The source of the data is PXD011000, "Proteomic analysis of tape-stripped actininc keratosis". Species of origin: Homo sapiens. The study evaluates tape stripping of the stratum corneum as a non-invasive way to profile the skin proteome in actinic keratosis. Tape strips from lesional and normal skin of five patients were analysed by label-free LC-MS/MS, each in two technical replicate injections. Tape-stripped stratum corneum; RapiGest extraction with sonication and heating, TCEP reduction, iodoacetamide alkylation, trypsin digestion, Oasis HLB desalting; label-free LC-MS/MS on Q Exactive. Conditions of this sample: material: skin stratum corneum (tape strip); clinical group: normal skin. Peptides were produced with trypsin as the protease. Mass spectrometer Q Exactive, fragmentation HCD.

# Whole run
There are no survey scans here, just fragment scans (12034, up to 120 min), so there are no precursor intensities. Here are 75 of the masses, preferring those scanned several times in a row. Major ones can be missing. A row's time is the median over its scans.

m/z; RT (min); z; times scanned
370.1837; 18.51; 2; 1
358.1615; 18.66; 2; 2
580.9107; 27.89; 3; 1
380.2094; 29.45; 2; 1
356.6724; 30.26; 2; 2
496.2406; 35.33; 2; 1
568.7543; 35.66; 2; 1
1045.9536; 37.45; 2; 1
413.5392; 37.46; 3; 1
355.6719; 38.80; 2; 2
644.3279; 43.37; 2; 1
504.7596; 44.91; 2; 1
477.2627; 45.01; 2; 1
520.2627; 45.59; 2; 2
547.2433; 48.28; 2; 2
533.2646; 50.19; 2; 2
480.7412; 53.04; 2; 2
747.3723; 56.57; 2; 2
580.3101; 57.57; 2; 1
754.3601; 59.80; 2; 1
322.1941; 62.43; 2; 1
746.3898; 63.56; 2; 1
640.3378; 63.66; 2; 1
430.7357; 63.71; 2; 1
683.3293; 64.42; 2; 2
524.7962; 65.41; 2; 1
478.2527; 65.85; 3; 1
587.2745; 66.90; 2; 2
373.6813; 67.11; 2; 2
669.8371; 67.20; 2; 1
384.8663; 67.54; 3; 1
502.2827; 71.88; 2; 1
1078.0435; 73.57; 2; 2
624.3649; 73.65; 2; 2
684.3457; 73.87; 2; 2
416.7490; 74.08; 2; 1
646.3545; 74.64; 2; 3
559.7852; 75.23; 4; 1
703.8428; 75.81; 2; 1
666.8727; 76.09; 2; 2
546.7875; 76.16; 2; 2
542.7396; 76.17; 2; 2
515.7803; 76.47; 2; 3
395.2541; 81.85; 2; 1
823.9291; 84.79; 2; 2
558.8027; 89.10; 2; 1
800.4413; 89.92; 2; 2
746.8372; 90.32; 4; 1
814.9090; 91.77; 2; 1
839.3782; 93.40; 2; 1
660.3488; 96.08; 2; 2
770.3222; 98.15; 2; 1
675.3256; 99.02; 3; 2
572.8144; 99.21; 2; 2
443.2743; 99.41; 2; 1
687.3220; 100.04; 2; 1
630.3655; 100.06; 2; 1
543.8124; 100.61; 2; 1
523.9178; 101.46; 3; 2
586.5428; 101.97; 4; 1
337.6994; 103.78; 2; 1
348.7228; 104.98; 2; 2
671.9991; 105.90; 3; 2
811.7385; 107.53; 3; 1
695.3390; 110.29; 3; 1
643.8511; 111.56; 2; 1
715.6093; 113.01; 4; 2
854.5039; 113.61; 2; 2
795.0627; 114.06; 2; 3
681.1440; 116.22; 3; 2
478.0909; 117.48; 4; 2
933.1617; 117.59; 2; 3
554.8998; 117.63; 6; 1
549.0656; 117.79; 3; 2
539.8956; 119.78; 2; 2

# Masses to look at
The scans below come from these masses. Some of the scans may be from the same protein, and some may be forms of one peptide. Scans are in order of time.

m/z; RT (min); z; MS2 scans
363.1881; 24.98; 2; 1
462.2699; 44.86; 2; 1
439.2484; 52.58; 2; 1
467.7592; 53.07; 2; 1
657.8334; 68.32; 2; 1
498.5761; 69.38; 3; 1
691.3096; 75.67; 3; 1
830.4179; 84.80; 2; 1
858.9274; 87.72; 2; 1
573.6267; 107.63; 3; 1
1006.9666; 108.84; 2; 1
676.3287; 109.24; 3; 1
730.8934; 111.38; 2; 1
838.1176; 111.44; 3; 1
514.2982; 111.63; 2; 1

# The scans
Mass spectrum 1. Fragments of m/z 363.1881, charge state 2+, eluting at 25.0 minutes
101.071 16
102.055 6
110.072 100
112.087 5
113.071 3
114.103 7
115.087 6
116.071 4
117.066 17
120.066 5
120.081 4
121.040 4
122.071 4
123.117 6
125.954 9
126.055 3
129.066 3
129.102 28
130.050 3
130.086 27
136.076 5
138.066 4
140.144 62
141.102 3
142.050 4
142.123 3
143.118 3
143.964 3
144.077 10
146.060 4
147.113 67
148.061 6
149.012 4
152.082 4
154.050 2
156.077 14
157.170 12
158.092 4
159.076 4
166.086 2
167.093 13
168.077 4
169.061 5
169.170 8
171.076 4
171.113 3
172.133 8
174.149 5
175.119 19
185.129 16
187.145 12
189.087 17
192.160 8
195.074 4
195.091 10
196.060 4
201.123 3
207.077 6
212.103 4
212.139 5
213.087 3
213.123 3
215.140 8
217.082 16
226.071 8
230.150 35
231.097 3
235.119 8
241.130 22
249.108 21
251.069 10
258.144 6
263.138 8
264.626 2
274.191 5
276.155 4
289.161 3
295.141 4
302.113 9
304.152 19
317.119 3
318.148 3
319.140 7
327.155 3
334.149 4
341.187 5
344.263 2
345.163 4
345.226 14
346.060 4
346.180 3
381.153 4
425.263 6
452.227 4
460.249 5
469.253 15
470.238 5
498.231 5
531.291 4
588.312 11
Peptide: HGADAVR
Confidence: high, 99%
Protein: Dermokine (DMKN, Q6E0U4)
Matched peaks: 175.119 is y(1), 274.191 is y(2), 345.226 is y(3), 460.249 is y(4), 531.291 is y(5), 588.312 is y(6), 195.091 is b(2), 381.153 is b(4), 158.092 is y(1)-NH3, 167.093 is a(2), 110.072 is immonium H, 112.087 is immonium R-NH3

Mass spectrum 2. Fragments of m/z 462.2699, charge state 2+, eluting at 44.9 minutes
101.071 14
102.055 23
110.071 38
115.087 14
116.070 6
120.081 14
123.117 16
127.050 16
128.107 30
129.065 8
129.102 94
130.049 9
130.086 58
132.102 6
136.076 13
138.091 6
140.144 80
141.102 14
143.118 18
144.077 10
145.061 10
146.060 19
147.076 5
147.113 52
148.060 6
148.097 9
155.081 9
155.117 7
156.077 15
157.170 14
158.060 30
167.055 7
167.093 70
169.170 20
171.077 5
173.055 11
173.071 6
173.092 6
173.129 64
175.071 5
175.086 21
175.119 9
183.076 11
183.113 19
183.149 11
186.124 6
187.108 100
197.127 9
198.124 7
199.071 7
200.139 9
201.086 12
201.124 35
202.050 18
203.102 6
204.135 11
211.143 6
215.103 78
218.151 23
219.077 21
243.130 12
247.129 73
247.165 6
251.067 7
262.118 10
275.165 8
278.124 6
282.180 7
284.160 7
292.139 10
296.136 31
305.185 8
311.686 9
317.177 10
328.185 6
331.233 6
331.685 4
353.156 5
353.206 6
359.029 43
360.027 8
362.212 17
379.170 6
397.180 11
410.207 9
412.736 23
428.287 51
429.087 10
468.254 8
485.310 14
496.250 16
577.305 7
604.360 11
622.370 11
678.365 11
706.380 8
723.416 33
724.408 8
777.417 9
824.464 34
Peptide: VTTH(+57.02)PLAK
Confidence: fairly high, 90%
Protein: Parkinson disease protein 7 (PARK7, Q99497)
Matched peaks: 147.113 is y(1), 218.151 is y(2), 331.233 is y(3), 428.287 is y(4), 622.370 is y(5), 311.686 is y(5)++, 723.416 is y(6), 362.212 is y(6)++, 824.464 is y(7), 412.736 is y(7)++, 201.124 is b(2), 496.250 is b(4), 706.380 is b(6), 777.417 is b(7), 129.102 is y(1)-H2O, 130.086 is y(1)-NH3, 200.139 is y(2)-H2O, 353.206 is y(6)-H2O++, 183.113 is b(2)-H2O, 284.160 is b(3)-H2O, 173.129 is a(2), 468.254 is a(4), 282.180 is internal PLA, 110.071 is immonium H

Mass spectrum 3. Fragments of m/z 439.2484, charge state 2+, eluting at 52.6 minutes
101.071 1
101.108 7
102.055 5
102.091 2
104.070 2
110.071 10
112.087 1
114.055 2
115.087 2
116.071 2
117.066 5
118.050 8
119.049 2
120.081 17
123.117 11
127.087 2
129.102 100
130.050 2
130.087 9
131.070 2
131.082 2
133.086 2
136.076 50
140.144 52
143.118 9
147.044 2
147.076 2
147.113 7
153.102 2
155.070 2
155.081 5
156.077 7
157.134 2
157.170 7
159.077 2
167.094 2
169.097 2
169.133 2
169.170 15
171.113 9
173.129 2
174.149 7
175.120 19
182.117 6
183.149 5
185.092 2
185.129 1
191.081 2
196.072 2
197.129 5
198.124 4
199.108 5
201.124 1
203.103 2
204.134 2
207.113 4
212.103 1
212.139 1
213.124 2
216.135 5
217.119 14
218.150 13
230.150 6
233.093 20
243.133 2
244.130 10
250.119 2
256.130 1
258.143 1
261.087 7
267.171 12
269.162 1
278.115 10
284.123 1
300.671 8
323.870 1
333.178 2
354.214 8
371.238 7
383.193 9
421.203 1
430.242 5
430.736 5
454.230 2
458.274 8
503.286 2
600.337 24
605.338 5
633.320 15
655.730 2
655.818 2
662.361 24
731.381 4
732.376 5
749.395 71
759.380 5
Peptide: KSGFSPVR
Confidence: fairly high, 95%
Protein: Protein-glutamine gamma-glutamyltransferase E (TGM3, Q08188)
Matched peaks: 175.120 is y(1), 371.238 is y(3), 458.274 is y(4), 605.338 is y(5), 662.361 is y(6), 749.395 is y(7), 216.135 is b(2), 354.214 is y(3)-NH3, 731.381 is y(7)-H2O, 732.376 is y(7)-NH3, 198.124 is b(2)-H2O, 199.108 is b(2)-NH3, 256.130 is b(3)-NH3, 101.108 is a(1), 430.242 is parent-H2O++, 430.736 is parent-NH3++, 112.087 is immonium R-NH3, 120.081 is immonium F

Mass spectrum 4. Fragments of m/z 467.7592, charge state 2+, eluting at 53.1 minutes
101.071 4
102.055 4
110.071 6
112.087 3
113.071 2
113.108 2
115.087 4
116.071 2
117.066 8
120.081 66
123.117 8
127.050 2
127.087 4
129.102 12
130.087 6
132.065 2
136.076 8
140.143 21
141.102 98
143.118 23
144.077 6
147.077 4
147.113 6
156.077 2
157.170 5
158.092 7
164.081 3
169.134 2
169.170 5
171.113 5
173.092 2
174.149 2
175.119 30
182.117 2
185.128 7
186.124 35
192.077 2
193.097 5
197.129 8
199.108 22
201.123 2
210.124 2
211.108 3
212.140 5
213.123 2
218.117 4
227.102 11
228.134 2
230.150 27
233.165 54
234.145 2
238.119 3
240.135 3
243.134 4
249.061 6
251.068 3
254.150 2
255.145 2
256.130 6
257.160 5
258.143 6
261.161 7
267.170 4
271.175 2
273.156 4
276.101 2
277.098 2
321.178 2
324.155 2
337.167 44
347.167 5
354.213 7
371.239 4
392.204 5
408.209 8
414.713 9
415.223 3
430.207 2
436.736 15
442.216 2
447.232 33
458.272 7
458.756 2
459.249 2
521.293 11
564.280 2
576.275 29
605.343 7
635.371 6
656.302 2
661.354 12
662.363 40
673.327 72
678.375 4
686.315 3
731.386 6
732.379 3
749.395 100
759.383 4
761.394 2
Relative to scan 3, the neutral mass is about 57.02 Da heavier. The peaks in common include that scan's y(1), y(3), y(4), y(5), y(6) and y(7). Moved by the same mass: that scan's b(2) to 273.156.
Peptide: (+57.02)-KSGFSPVR
Confidence: medium, 75%
Other candidates: K(+57.02)SGFSPVR (very low, 15%)
Protein: Protein-glutamine gamma-glutamyltransferase E (TGM3, Q08188)
Matched peaks under the best match: 175.119 is y(1), 371.239 is y(3), 458.272 is y(4), 605.343 is y(5), 662.363 is y(6), 749.395 is y(7), 186.124 is b(1), 273.156 is b(2), 564.280 is b(5), 158.092 is y(1)-NH3, 257.160 is y(2)-NH3, 354.213 is y(3)-NH3, 731.386 is y(7)-H2O, 255.145 is b(2)-H2O, 256.130 is b(2)-NH3, 458.756 is parent-H2O++, 459.249 is parent-NH3++, 112.087 is immonium R-NH3, 120.081 is immonium F

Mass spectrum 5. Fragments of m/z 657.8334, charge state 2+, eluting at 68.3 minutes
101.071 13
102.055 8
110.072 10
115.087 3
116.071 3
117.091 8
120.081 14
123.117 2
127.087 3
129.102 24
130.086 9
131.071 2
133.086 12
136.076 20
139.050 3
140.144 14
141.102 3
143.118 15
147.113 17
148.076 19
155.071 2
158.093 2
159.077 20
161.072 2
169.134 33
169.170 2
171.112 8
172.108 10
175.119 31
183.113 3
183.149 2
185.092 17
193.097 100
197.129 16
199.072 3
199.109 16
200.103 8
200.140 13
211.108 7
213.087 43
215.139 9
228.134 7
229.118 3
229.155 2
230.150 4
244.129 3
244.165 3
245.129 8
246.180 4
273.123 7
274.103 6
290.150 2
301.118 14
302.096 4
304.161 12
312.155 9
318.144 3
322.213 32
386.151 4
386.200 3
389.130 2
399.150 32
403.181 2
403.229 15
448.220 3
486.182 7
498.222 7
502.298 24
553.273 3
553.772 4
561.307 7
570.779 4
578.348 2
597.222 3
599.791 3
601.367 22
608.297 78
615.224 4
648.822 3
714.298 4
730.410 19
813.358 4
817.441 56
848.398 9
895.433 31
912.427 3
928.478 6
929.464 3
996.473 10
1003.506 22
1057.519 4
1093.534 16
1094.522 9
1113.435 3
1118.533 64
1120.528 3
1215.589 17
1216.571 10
Peptide: VPDE(+57.02)SEVVVER
Confidence: fairly high, 90%
Protein: Protein-glutamine gamma-glutamyltransferase E (TGM3, Q08188)
Matched peaks: 175.119 is y(1), 304.161 is y(2), 403.229 is y(3), 502.298 is y(4), 601.367 is y(5), 730.410 is y(6), 817.441 is y(7), 1003.506 is y(8), 1118.533 is y(9), 1215.589 is y(10), 608.297 is y(10)++, 197.129 is b(2), 312.155 is b(3), 498.222 is b(4), 714.298 is b(6), 813.358 is b(7), 912.427 is b(8), 158.093 is y(1)-NH3, 386.200 is y(3)-NH3, 599.791 is y(10)-NH3++, 169.134 is a(2), 648.822 is parent-H2O++, 389.130 is internal DE(+57.02)S, 399.150 is internal PDE(+57.02), 486.182 is internal PDE(+57.02)S, 615.224 is internal PDE(+57.02)SE, 102.055 is immonium E

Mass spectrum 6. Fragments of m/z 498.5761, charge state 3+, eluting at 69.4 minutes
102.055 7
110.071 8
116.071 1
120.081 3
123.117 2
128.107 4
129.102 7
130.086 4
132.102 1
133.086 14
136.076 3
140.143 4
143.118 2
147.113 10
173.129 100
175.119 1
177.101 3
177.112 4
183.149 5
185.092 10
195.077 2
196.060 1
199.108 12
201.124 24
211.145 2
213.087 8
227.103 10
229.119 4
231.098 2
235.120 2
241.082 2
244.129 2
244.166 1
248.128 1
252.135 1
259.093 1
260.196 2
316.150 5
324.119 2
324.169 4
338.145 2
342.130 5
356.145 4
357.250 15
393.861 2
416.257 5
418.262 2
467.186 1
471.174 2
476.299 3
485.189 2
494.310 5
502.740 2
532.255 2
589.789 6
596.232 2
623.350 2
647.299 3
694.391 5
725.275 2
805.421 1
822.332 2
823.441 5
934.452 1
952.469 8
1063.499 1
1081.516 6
Peptide: SLDPEEEAEHPIK
Confidence: high, 99%
Protein: Protein-glutamine gamma-glutamyltransferase E (TGM3, Q08188)
Matched peaks: 147.113 is y(1), 260.196 is y(2), 357.250 is y(3), 494.310 is y(4), 623.350 is y(5), 694.391 is y(6), 823.441 is y(7), 952.469 is y(8), 1081.516 is y(9), 589.789 is y(10)++, 647.299 is y(11)++, 201.124 is b(2), 316.150 is b(3), 129.102 is y(1)-H2O, 130.086 is y(1)-NH3, 476.299 is y(4)-H2O, 805.421 is y(7)-H2O, 934.452 is y(8)-H2O, 1063.499 is y(9)-H2O, 532.255 is y(9)-H2O++, 173.129 is a(2), 183.149 is internal PI-CO, 185.092 is internal DP-CO, 199.108 is internal PE-CO, 211.145 is internal PI, 213.087 is internal DP, 227.103 is internal PE, 229.119 is internal LD, 231.098 is internal EE-CO, 235.120 is internal HP, 241.082 is internal EE-H2O, 259.093 is internal EE, 324.119 is internal DPE-H2O, 338.145 is internal AEH, 342.130 is internal DPE, 356.145 is internal PEE, 467.186 is internal EAEH, 471.174 is internal DPEE, 485.189 is internal PEEE, 102.055 is immonium E, 110.071 is immonium H

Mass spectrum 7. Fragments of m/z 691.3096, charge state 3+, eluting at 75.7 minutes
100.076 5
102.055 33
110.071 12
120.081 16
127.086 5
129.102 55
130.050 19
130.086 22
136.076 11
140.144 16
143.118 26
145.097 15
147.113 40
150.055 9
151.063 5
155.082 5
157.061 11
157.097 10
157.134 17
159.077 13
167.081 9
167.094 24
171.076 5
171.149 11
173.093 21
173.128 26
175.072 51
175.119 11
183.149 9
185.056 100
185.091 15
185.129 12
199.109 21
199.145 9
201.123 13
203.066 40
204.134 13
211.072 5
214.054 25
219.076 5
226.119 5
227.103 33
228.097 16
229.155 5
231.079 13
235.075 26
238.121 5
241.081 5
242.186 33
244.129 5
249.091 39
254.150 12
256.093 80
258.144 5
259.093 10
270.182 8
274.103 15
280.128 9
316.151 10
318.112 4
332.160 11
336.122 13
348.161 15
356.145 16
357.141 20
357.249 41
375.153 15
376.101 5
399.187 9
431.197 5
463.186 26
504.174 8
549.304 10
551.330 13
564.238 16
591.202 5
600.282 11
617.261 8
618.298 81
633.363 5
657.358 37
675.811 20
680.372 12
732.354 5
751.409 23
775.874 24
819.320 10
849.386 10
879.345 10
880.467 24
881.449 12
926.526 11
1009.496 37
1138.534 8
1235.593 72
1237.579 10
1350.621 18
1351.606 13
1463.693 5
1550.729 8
Peptide: DSATM(+15.99)SLDPEEEAEH(+57.02)PIK
Confidence: fairly high, 90%
Protein: Protein-glutamine gamma-glutamyltransferase E (TGM3, Q08188)
Matched peaks: 147.113 is y(1), 357.249 is y(3), 551.330 is y(4), 680.372 is y(5), 751.409 is y(6), 1009.496 is y(8), 1138.534 is y(9), 1235.593 is y(10), 618.298 is y(10)++, 1350.621 is y(11), 675.811 is y(11)++, 1463.693 is y(12), 732.354 is y(12)++, 1550.729 is y(13), 775.874 is y(13)++, 849.386 is y(14)++, 203.066 is b(2), 274.103 is b(3), 375.153 is b(4), 129.102 is y(1)-H2O, 130.086 is y(1)-NH3, 242.186 is y(2)-H2O, 185.056 is b(2)-H2O, 256.093 is b(3)-H2O, 357.141 is b(4)-H2O, 504.174 is b(5)-H2O, 591.202 is b(6)-H2O, 819.320 is b(8)-H2O, 175.072 is a(2), 145.097 is internal AT-CO, 155.082 is internal AT-H2O, 159.077 is internal SA, 173.093 is internal AT, 173.128 is internal SL-CO, 199.109 is internal PE-CO, 201.123 is internal SL, 227.103 is internal PE, 231.079 is internal TM(+15.99)-H2O, 235.075 is internal M(+15.99)S, 241.081 is internal EE-H2O, 249.091 is internal TM(+15.99), 259.093 is internal EE, 316.151 is internal SLD, 318.112 is internal TM(+15.99)S-H2O, 336.122 is internal TM(+15.99)S, 348.161 is internal M(+15.99)SL, 356.145 is internal PEE, 463.186 is internal M(+15.99)SLD, 102.055 is immonium E, 110.071 is immonium H

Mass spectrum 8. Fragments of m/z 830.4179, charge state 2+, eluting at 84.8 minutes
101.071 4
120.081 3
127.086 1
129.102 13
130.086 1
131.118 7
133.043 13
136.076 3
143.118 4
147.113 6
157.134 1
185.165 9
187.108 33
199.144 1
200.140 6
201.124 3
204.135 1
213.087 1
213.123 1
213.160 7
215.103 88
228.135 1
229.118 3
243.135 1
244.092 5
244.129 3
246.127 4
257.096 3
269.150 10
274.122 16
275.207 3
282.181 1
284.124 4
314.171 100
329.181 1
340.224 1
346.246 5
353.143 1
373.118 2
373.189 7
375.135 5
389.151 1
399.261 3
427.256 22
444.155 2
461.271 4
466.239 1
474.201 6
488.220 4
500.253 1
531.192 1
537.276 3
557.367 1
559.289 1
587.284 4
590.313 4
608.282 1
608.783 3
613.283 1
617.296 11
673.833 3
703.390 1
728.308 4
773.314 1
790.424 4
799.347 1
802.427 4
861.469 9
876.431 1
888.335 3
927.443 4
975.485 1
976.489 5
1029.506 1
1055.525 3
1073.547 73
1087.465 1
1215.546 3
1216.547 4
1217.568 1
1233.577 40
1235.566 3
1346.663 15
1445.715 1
Peptide: DVVIC(+57.02)PDASLEDAKK
Confidence: high, 99%
Protein: Parkinson disease protein 7 (PARK7, Q99497)
Matched peaks: 147.113 is y(1), 275.207 is y(2), 346.246 is y(3), 461.271 is y(4), 590.313 is y(5), 703.390 is y(6), 790.424 is y(7), 861.469 is y(8), 976.489 is y(9), 1073.547 is y(10), 537.276 is y(10)++, 1233.577 is y(11), 617.296 is y(11)++, 1346.663 is y(12), 673.833 is y(12)++, 1445.715 is y(13), 215.103 is b(2), 314.171 is b(3), 427.256 is b(4), 587.284 is b(5), 129.102 is y(1)-H2O, 130.086 is y(1)-NH3, 1055.525 is y(10)-H2O, 1216.547 is y(11)-NH3, 608.282 is y(11)-H2O++, 608.783 is y(11)-NH3++, 187.108 is a(2), 399.261 is a(4), 559.289 is a(5), 185.165 is internal VI-CO, 199.144 is internal VV, 200.140 is internal AK, 201.124 is internal SL, 213.087 is internal PD, 213.160 is internal VI, 243.135 is internal LE, 246.127 is internal IC(+57.02)-CO, 274.122 is internal IC(+57.02), 284.124 is internal PDA, 373.118 is internal C(+57.02)PD, 373.189 is internal VIC(+57.02), 444.155 is internal C(+57.02)PDA, 613.283 is internal PDASLE, 133.043 is immonium C(cam)

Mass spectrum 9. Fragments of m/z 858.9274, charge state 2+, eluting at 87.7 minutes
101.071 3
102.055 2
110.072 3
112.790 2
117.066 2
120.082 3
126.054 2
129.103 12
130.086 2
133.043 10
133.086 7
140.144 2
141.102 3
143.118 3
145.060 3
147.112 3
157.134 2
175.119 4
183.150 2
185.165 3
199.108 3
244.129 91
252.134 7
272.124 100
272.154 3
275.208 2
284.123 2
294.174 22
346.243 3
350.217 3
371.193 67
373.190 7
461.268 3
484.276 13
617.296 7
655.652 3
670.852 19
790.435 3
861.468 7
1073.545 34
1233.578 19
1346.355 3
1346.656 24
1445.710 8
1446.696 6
Relative to scan 8, this peptide measures about 57.02 Da heavier. Shared peaks include that scan's y(4), y(7), y(8), y(10), y(11), y(11)++, y(12) and y(13). Shifted by that mass: scan 8's b(2) to 272.124, b(3) to 371.193, b(4) to 484.276.
Peptide: (+57.02)-DVVIC(+57.02)PDASLEDAKK
Confidence: medium, 70%
Protein: Parkinson disease protein 7 (PARK7, Q99497), if the peptide is right
Matched peaks: 147.112 is y(1), 275.208 is y(2), 346.243 is y(3), 461.268 is y(4), 790.435 is y(7), 861.468 is y(8), 1073.545 is y(10), 1233.578 is y(11), 617.296 is y(11)++, 1346.656 is y(12), 1445.710 is y(13), 272.124 is b(2), 371.193 is b(3), 484.276 is b(4), 129.103 is y(1)-H2O, 130.086 is y(1)-NH3, 145.060 is a(1), 244.129 is a(2), 284.123 is internal PDA, 373.190 is internal VIC(+57.02), 102.055 is immonium E, 133.043 is immonium C(cam)

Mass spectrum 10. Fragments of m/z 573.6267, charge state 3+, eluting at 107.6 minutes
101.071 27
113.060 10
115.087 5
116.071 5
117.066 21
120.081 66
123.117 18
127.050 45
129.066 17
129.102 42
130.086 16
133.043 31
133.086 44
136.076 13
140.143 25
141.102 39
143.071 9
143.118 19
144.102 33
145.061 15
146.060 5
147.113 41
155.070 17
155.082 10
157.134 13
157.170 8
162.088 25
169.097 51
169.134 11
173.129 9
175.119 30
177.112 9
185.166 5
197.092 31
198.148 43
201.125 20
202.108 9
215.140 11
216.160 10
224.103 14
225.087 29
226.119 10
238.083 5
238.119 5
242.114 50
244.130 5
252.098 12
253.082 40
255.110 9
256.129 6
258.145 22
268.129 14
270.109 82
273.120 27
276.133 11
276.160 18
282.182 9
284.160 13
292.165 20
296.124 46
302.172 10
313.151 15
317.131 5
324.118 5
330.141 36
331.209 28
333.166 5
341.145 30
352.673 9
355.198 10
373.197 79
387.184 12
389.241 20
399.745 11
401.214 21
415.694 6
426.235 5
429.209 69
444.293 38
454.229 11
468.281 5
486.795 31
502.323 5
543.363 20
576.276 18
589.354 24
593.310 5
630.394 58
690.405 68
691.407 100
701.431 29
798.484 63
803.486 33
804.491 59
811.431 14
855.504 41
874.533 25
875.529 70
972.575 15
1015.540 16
Peptide: (+57.02)-SQGVFQC(+57.02)GPASVIGVR
Confidence: fairly high, 90%
Protein: Protein-glutamine gamma-glutamyltransferase E (TGM3, Q08188)
Matched peaks: 175.119 is y(1), 331.209 is y(3), 444.293 is y(4), 543.363 is y(5), 630.394 is y(6), 701.431 is y(7), 798.484 is y(8), 399.745 is y(8)++, 855.504 is y(9), 1015.540 is y(10), 145.061 is b(1), 273.120 is b(2), 330.141 is b(3), 429.209 is b(4), 576.276 is b(5), 255.110 is b(2)-H2O, 117.066 is a(1), 401.214 is a(4), 226.119 is internal GPA, 238.119 is internal PAS-H2O, 256.129 is internal PAS, 258.145 is internal ASV, 313.151 is internal GPAS, 355.198 is internal PASV, 468.281 is internal PASVI, 101.071 is immonium Q, 120.081 is immonium F, 133.043 is immonium C(cam)

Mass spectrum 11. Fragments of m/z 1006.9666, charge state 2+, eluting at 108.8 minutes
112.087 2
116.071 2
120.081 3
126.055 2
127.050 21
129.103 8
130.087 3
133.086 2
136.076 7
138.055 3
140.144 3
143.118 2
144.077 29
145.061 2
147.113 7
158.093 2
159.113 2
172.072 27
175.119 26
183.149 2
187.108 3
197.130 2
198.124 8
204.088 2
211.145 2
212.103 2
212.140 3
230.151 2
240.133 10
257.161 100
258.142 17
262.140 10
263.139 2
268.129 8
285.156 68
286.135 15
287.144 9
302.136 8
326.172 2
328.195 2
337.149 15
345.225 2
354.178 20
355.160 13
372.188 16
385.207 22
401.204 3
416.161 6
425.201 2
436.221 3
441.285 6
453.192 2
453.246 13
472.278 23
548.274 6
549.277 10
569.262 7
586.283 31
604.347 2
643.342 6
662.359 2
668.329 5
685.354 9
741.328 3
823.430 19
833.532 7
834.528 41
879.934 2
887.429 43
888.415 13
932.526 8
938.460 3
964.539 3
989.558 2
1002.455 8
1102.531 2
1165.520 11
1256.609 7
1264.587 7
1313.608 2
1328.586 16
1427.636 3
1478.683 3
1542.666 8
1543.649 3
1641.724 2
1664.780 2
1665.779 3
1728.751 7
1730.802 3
Peptide: (+57.02)-NLSVDVYYDPM(+15.99)GNPLDK
Confidence: medium, 75%
Protein: Protein-glutamine gamma-glutamyltransferase E (TGM3, Q08188), if the peptide is right
Matched peaks: 147.113 is y(1), 262.140 is y(2), 472.278 is y(4), 643.342 is y(6), 887.429 is y(8), 1002.455 is y(9), 1165.520 is y(10), 1328.586 is y(11), 1542.666 is y(13), 172.072 is b(1), 285.156 is b(2), 372.188 is b(3), 586.283 is b(5), 685.354 is b(6), 129.103 is y(1)-H2O, 130.087 is y(1)-NH3, 823.430 is y(8)-CH4SO, 938.460 is y(9)-CH4SO, 1264.587 is y(11)-CH4SO, 1478.683 is y(13)-CH4SO, 1664.780 is y(15)-CH4SO, 268.129 is b(2)-NH3, 354.178 is b(3)-H2O, 355.160 is b(3)-NH3, 453.246 is b(4)-H2O, 569.262 is b(5)-NH3, 668.329 is b(6)-NH3, 144.077 is a(1), 257.161 is a(2), 159.113 is internal SV-CO, 183.149 is internal PL-CO, 187.108 is internal SV, 211.145 is internal PL, 212.103 is internal NP, 263.139 is internal VY, 302.136 is internal SVD, 326.172 is internal PLD, 401.204 is internal SVDV, 416.161 is internal PM(+15.99)GN, 136.076 is immonium Y, 1665.779 is y(15)-CH4SO M+1

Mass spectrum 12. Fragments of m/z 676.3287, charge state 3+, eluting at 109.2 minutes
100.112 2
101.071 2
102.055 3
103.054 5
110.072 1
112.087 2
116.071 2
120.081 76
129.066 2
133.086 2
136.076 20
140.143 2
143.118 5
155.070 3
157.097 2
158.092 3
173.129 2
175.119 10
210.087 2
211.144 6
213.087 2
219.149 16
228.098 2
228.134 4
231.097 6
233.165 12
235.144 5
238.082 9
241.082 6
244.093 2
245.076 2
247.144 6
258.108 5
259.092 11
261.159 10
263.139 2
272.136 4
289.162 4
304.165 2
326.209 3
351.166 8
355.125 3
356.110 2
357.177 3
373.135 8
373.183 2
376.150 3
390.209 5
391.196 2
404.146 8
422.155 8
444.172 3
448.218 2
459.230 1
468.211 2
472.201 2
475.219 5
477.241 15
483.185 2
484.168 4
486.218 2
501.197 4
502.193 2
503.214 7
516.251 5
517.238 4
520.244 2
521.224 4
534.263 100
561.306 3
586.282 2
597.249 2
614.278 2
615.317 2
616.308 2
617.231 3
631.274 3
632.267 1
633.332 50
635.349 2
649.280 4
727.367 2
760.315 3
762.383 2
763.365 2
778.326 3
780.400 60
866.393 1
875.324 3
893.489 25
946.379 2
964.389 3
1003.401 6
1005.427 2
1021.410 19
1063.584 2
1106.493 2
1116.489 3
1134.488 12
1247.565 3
Peptide: EEYVQEDAGIIFVGSTNR
Confidence: high, 99%
Protein: Protein-glutamine gamma-glutamyltransferase E (TGM3, Q08188)
Matched peaks: 175.119 is y(1), 289.162 is y(2), 390.209 is y(3), 477.241 is y(4), 534.263 is y(5), 633.332 is y(6), 780.400 is y(7), 893.489 is y(8), 1063.584 is y(10), 259.092 is b(2), 422.155 is b(3), 521.224 is b(4), 649.280 is b(5), 778.326 is b(6), 964.389 is b(8), 1021.410 is b(9), 1134.488 is b(10), 158.092 is y(1)-NH3, 272.136 is y(2)-NH3, 373.183 is y(3)-NH3, 459.230 is y(4)-H2O, 516.251 is y(5)-H2O, 517.238 is y(5)-NH3, 615.317 is y(6)-H2O, 616.308 is y(6)-NH3, 762.383 is y(7)-H2O, 241.082 is b(2)-H2O, 404.146 is b(3)-H2O, 503.214 is b(4)-H2O, 631.274 is b(5)-H2O, 760.315 is b(6)-H2O, 946.379 is b(8)-H2O, 1003.401 is b(9)-H2O, 1116.489 is b(10)-H2O, 102.055 is a(1), 231.097 is a(2), 1106.493 is a(10), 129.066 is internal AG, 157.097 is internal VG, 219.149 is internal FV-CO, 228.134 is internal VQ, 233.165 is internal IF-CO, 235.144 is internal YV-CO, 244.093 is internal DAG, 245.076 is internal ED, 247.144 is internal FV, 258.108 is internal QE, 261.159 is internal IF, 263.139 is internal YV, 304.165 is internal FVG, 355.125 is internal QED-H2O, 357.177 is internal VQE, 373.135 is internal QED, 391.196 is internal YVQ, 444.172 is internal QEDA, 472.201 is internal VQED, 520.244 is internal EYVQ, 101.071 is immonium Q, 112.087 is immonium R-NH3, 120.081 is immonium F, 136.076 is immonium Y

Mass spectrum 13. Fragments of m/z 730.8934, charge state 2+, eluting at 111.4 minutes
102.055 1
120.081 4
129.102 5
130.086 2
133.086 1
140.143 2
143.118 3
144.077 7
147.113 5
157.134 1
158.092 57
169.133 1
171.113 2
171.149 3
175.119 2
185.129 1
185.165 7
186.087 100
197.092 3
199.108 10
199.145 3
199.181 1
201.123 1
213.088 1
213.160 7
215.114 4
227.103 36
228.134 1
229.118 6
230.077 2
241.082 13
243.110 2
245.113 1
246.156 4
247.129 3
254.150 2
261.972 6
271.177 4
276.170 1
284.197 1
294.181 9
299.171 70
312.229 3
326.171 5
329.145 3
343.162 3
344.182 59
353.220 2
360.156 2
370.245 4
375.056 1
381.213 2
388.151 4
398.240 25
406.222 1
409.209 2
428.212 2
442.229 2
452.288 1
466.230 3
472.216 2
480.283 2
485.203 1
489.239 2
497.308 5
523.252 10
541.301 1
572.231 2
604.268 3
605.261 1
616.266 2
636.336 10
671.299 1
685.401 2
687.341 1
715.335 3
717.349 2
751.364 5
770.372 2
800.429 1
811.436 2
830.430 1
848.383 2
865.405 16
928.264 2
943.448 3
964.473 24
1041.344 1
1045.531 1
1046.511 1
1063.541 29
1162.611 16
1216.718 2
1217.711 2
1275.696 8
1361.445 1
Peptide: (+57.02)-GALVVVNDLGGDFK
Confidence: medium, 70%
Protein: Peroxisomal multifunctional enzyme type 2 (HSD17B4, P51659), if the peptide is right
Matched peaks: 147.113 is y(1), 294.181 is y(2), 409.209 is y(3), 466.230 is y(4), 523.252 is y(5), 636.336 is y(6), 751.364 is y(7), 865.405 is y(8), 964.473 is y(9), 1063.541 is y(10), 1162.611 is y(11), 1275.696 is y(12), 186.087 is b(2), 299.171 is b(3), 398.240 is b(4), 497.308 is b(5), 129.102 is y(1)-H2O, 130.086 is y(1)-NH3, 276.170 is y(2)-H2O, 848.383 is y(8)-NH3, 1045.531 is y(10)-H2O, 1046.511 is y(10)-NH3, 158.092 is a(2), 271.177 is a(3), 370.245 is a(4), 143.118 is internal LG-CO, 157.134 is internal AL-CO, 171.113 is internal LG, 171.149 is internal VV-CO, 185.129 is internal AL, 185.165 is internal LV-CO, 199.145 is internal VV, 201.123 is internal DL-CO, 213.160 is internal LV, 228.134 is internal LGG, 229.118 is internal DL, 230.077 is internal ND, 284.197 is internal ALV, 312.229 is internal LVV, 329.145 is internal VND, 343.162 is internal NDL, 428.212 is internal VVND, 442.229 is internal VNDL, 120.081 is immonium F

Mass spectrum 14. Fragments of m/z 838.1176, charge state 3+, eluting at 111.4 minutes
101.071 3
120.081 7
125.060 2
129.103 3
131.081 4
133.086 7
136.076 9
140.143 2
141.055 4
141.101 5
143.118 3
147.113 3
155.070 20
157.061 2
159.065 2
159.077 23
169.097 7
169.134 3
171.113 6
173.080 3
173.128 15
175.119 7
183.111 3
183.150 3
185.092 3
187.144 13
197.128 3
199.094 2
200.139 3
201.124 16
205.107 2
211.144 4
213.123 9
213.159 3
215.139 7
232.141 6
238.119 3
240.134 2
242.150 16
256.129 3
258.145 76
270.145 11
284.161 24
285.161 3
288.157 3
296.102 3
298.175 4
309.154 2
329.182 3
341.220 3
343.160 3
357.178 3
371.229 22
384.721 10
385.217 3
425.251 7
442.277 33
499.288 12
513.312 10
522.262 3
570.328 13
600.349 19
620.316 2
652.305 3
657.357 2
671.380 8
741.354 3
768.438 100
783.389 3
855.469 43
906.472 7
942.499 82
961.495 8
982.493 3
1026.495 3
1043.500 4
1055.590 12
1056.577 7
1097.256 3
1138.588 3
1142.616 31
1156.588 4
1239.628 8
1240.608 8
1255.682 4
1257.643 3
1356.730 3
Peptide: SAVLQASNGNTLTISISSPASAPIGR
Confidence: high, 99%
Protein: Protein-glutamine gamma-glutamyltransferase E (TGM3, Q08188)
Matched peaks: 175.119 is y(1), 232.141 is y(2), 442.277 is y(4), 513.312 is y(5), 600.349 is y(6), 671.380 is y(7), 768.438 is y(8), 384.721 is y(8)++, 855.469 is y(9), 942.499 is y(10), 1055.590 is y(11), 1142.616 is y(12), 1356.730 is y(14), 159.077 is b(2), 258.145 is b(3), 371.229 is b(4), 499.288 is b(5), 570.328 is b(6), 657.357 is b(7), 1043.500 is b(11), 1156.588 is b(12), 1257.643 is b(13), 425.251 is y(4)-NH3, 240.134 is b(3)-H2O, 1026.495 is b(11)-NH3, 1138.588 is b(12)-H2O, 1239.628 is b(13)-H2O, 1240.608 is b(13)-NH3, 131.081 is a(2), 141.101 is internal PA-CO, 143.118 is internal AV-CO, 169.097 is internal PA, 171.113 is internal AV, 173.128 is internal IS-CO, 183.111 is internal IS-H2O, 183.150 is internal PI-CO, 185.092 is internal SP, 187.144 is internal TL-CO, 197.128 is internal TL-H2O, 201.124 is internal IS, 211.144 is internal PI, 213.159 is internal VL, 215.139 is internal TL, 238.119 is internal SPA-H2O, 242.150 is internal LQ, 256.129 is internal SPA, 270.145 is internal SIS-H2O, 288.157 is internal SIS, 329.182 is internal NTL, 341.220 is internal VLQ, 343.160 is internal SSPA, 101.071 is immonium Q

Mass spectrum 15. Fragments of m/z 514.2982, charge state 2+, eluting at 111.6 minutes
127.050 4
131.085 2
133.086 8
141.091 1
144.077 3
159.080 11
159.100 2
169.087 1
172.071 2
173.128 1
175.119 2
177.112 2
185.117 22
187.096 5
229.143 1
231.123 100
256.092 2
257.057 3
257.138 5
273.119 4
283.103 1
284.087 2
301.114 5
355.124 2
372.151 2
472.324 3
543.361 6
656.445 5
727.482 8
Peptide: (+57.02)-NEALAALLR
Confidence: medium, 80%
Other candidates: NE(+57.02)ALAALLR (very low, 5%)
Protein: Plastin-3 (PLS3, P13797)
Matched peaks under the best match: 175.119 is y(1), 472.324 is y(4), 543.361 is y(5), 656.445 is y(6), 727.482 is y(7), 172.071 is b(1), 301.114 is b(2), 372.151 is b(3), 283.103 is b(2)-H2O, 284.087 is b(2)-NH3, 355.124 is b(3)-NH3, 144.077 is a(1), 273.119 is a(2)

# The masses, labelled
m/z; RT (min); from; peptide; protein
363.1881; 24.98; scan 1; HGADAVR; DMKN
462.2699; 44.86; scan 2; VTTH(+57.02)PLAK; PARK7
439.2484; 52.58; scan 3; KSGFSPVR; TGM3
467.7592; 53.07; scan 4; (+57.02)-KSGFSPVR (site uncertain); TGM3
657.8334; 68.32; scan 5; VPDE(+57.02)SEVVVER; TGM3
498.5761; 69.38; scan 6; SLDPEEEAEHPIK; TGM3
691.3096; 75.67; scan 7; DSATM(+15.99)SLDPEEEAEH(+57.02)PIK; TGM3
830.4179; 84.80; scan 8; DVVIC(+57.02)PDASLEDAKK; PARK7
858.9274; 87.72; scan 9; (+57.02)-DVVIC(+57.02)PDASLEDAKK (uncertain); PARK7, if the peptide is right
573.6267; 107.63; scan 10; (+57.02)-SQGVFQC(+57.02)GPASVIGVR; TGM3
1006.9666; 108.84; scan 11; (+57.02)-NLSVDVYYDPM(+15.99)GNPLDK (uncertain); TGM3, if the peptide is right
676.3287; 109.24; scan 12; EEYVQEDAGIIFVGSTNR; TGM3
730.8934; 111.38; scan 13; (+57.02)-GALVVVNDLGGDFK (uncertain); HSD17B4, if the peptide is right
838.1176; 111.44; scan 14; SAVLQASNGNTLTISISSPASAPIGR; TGM3
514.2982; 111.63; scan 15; (+57.02)-NEALAALLR (site uncertain); PLS3

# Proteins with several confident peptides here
- Scans 2 and 8: 2 peptides of Parkinson disease protein 7 (PARK7, Q99497). These scans cover residues 49-63 and 123-130 of its 189 residues. Scan 9 may belong here too.
- Scans 3, 4, 5, 6, 7, 10, 12 and 14: 7 peptides of Protein-glutamine gamma-glutamyltransferase E (TGM3, Q08188). These scans cover residues 85-110, 153-170, 262-269, 361-376, 537-554 and 578-588 of its 693 residues. Scan 11 may belong here too.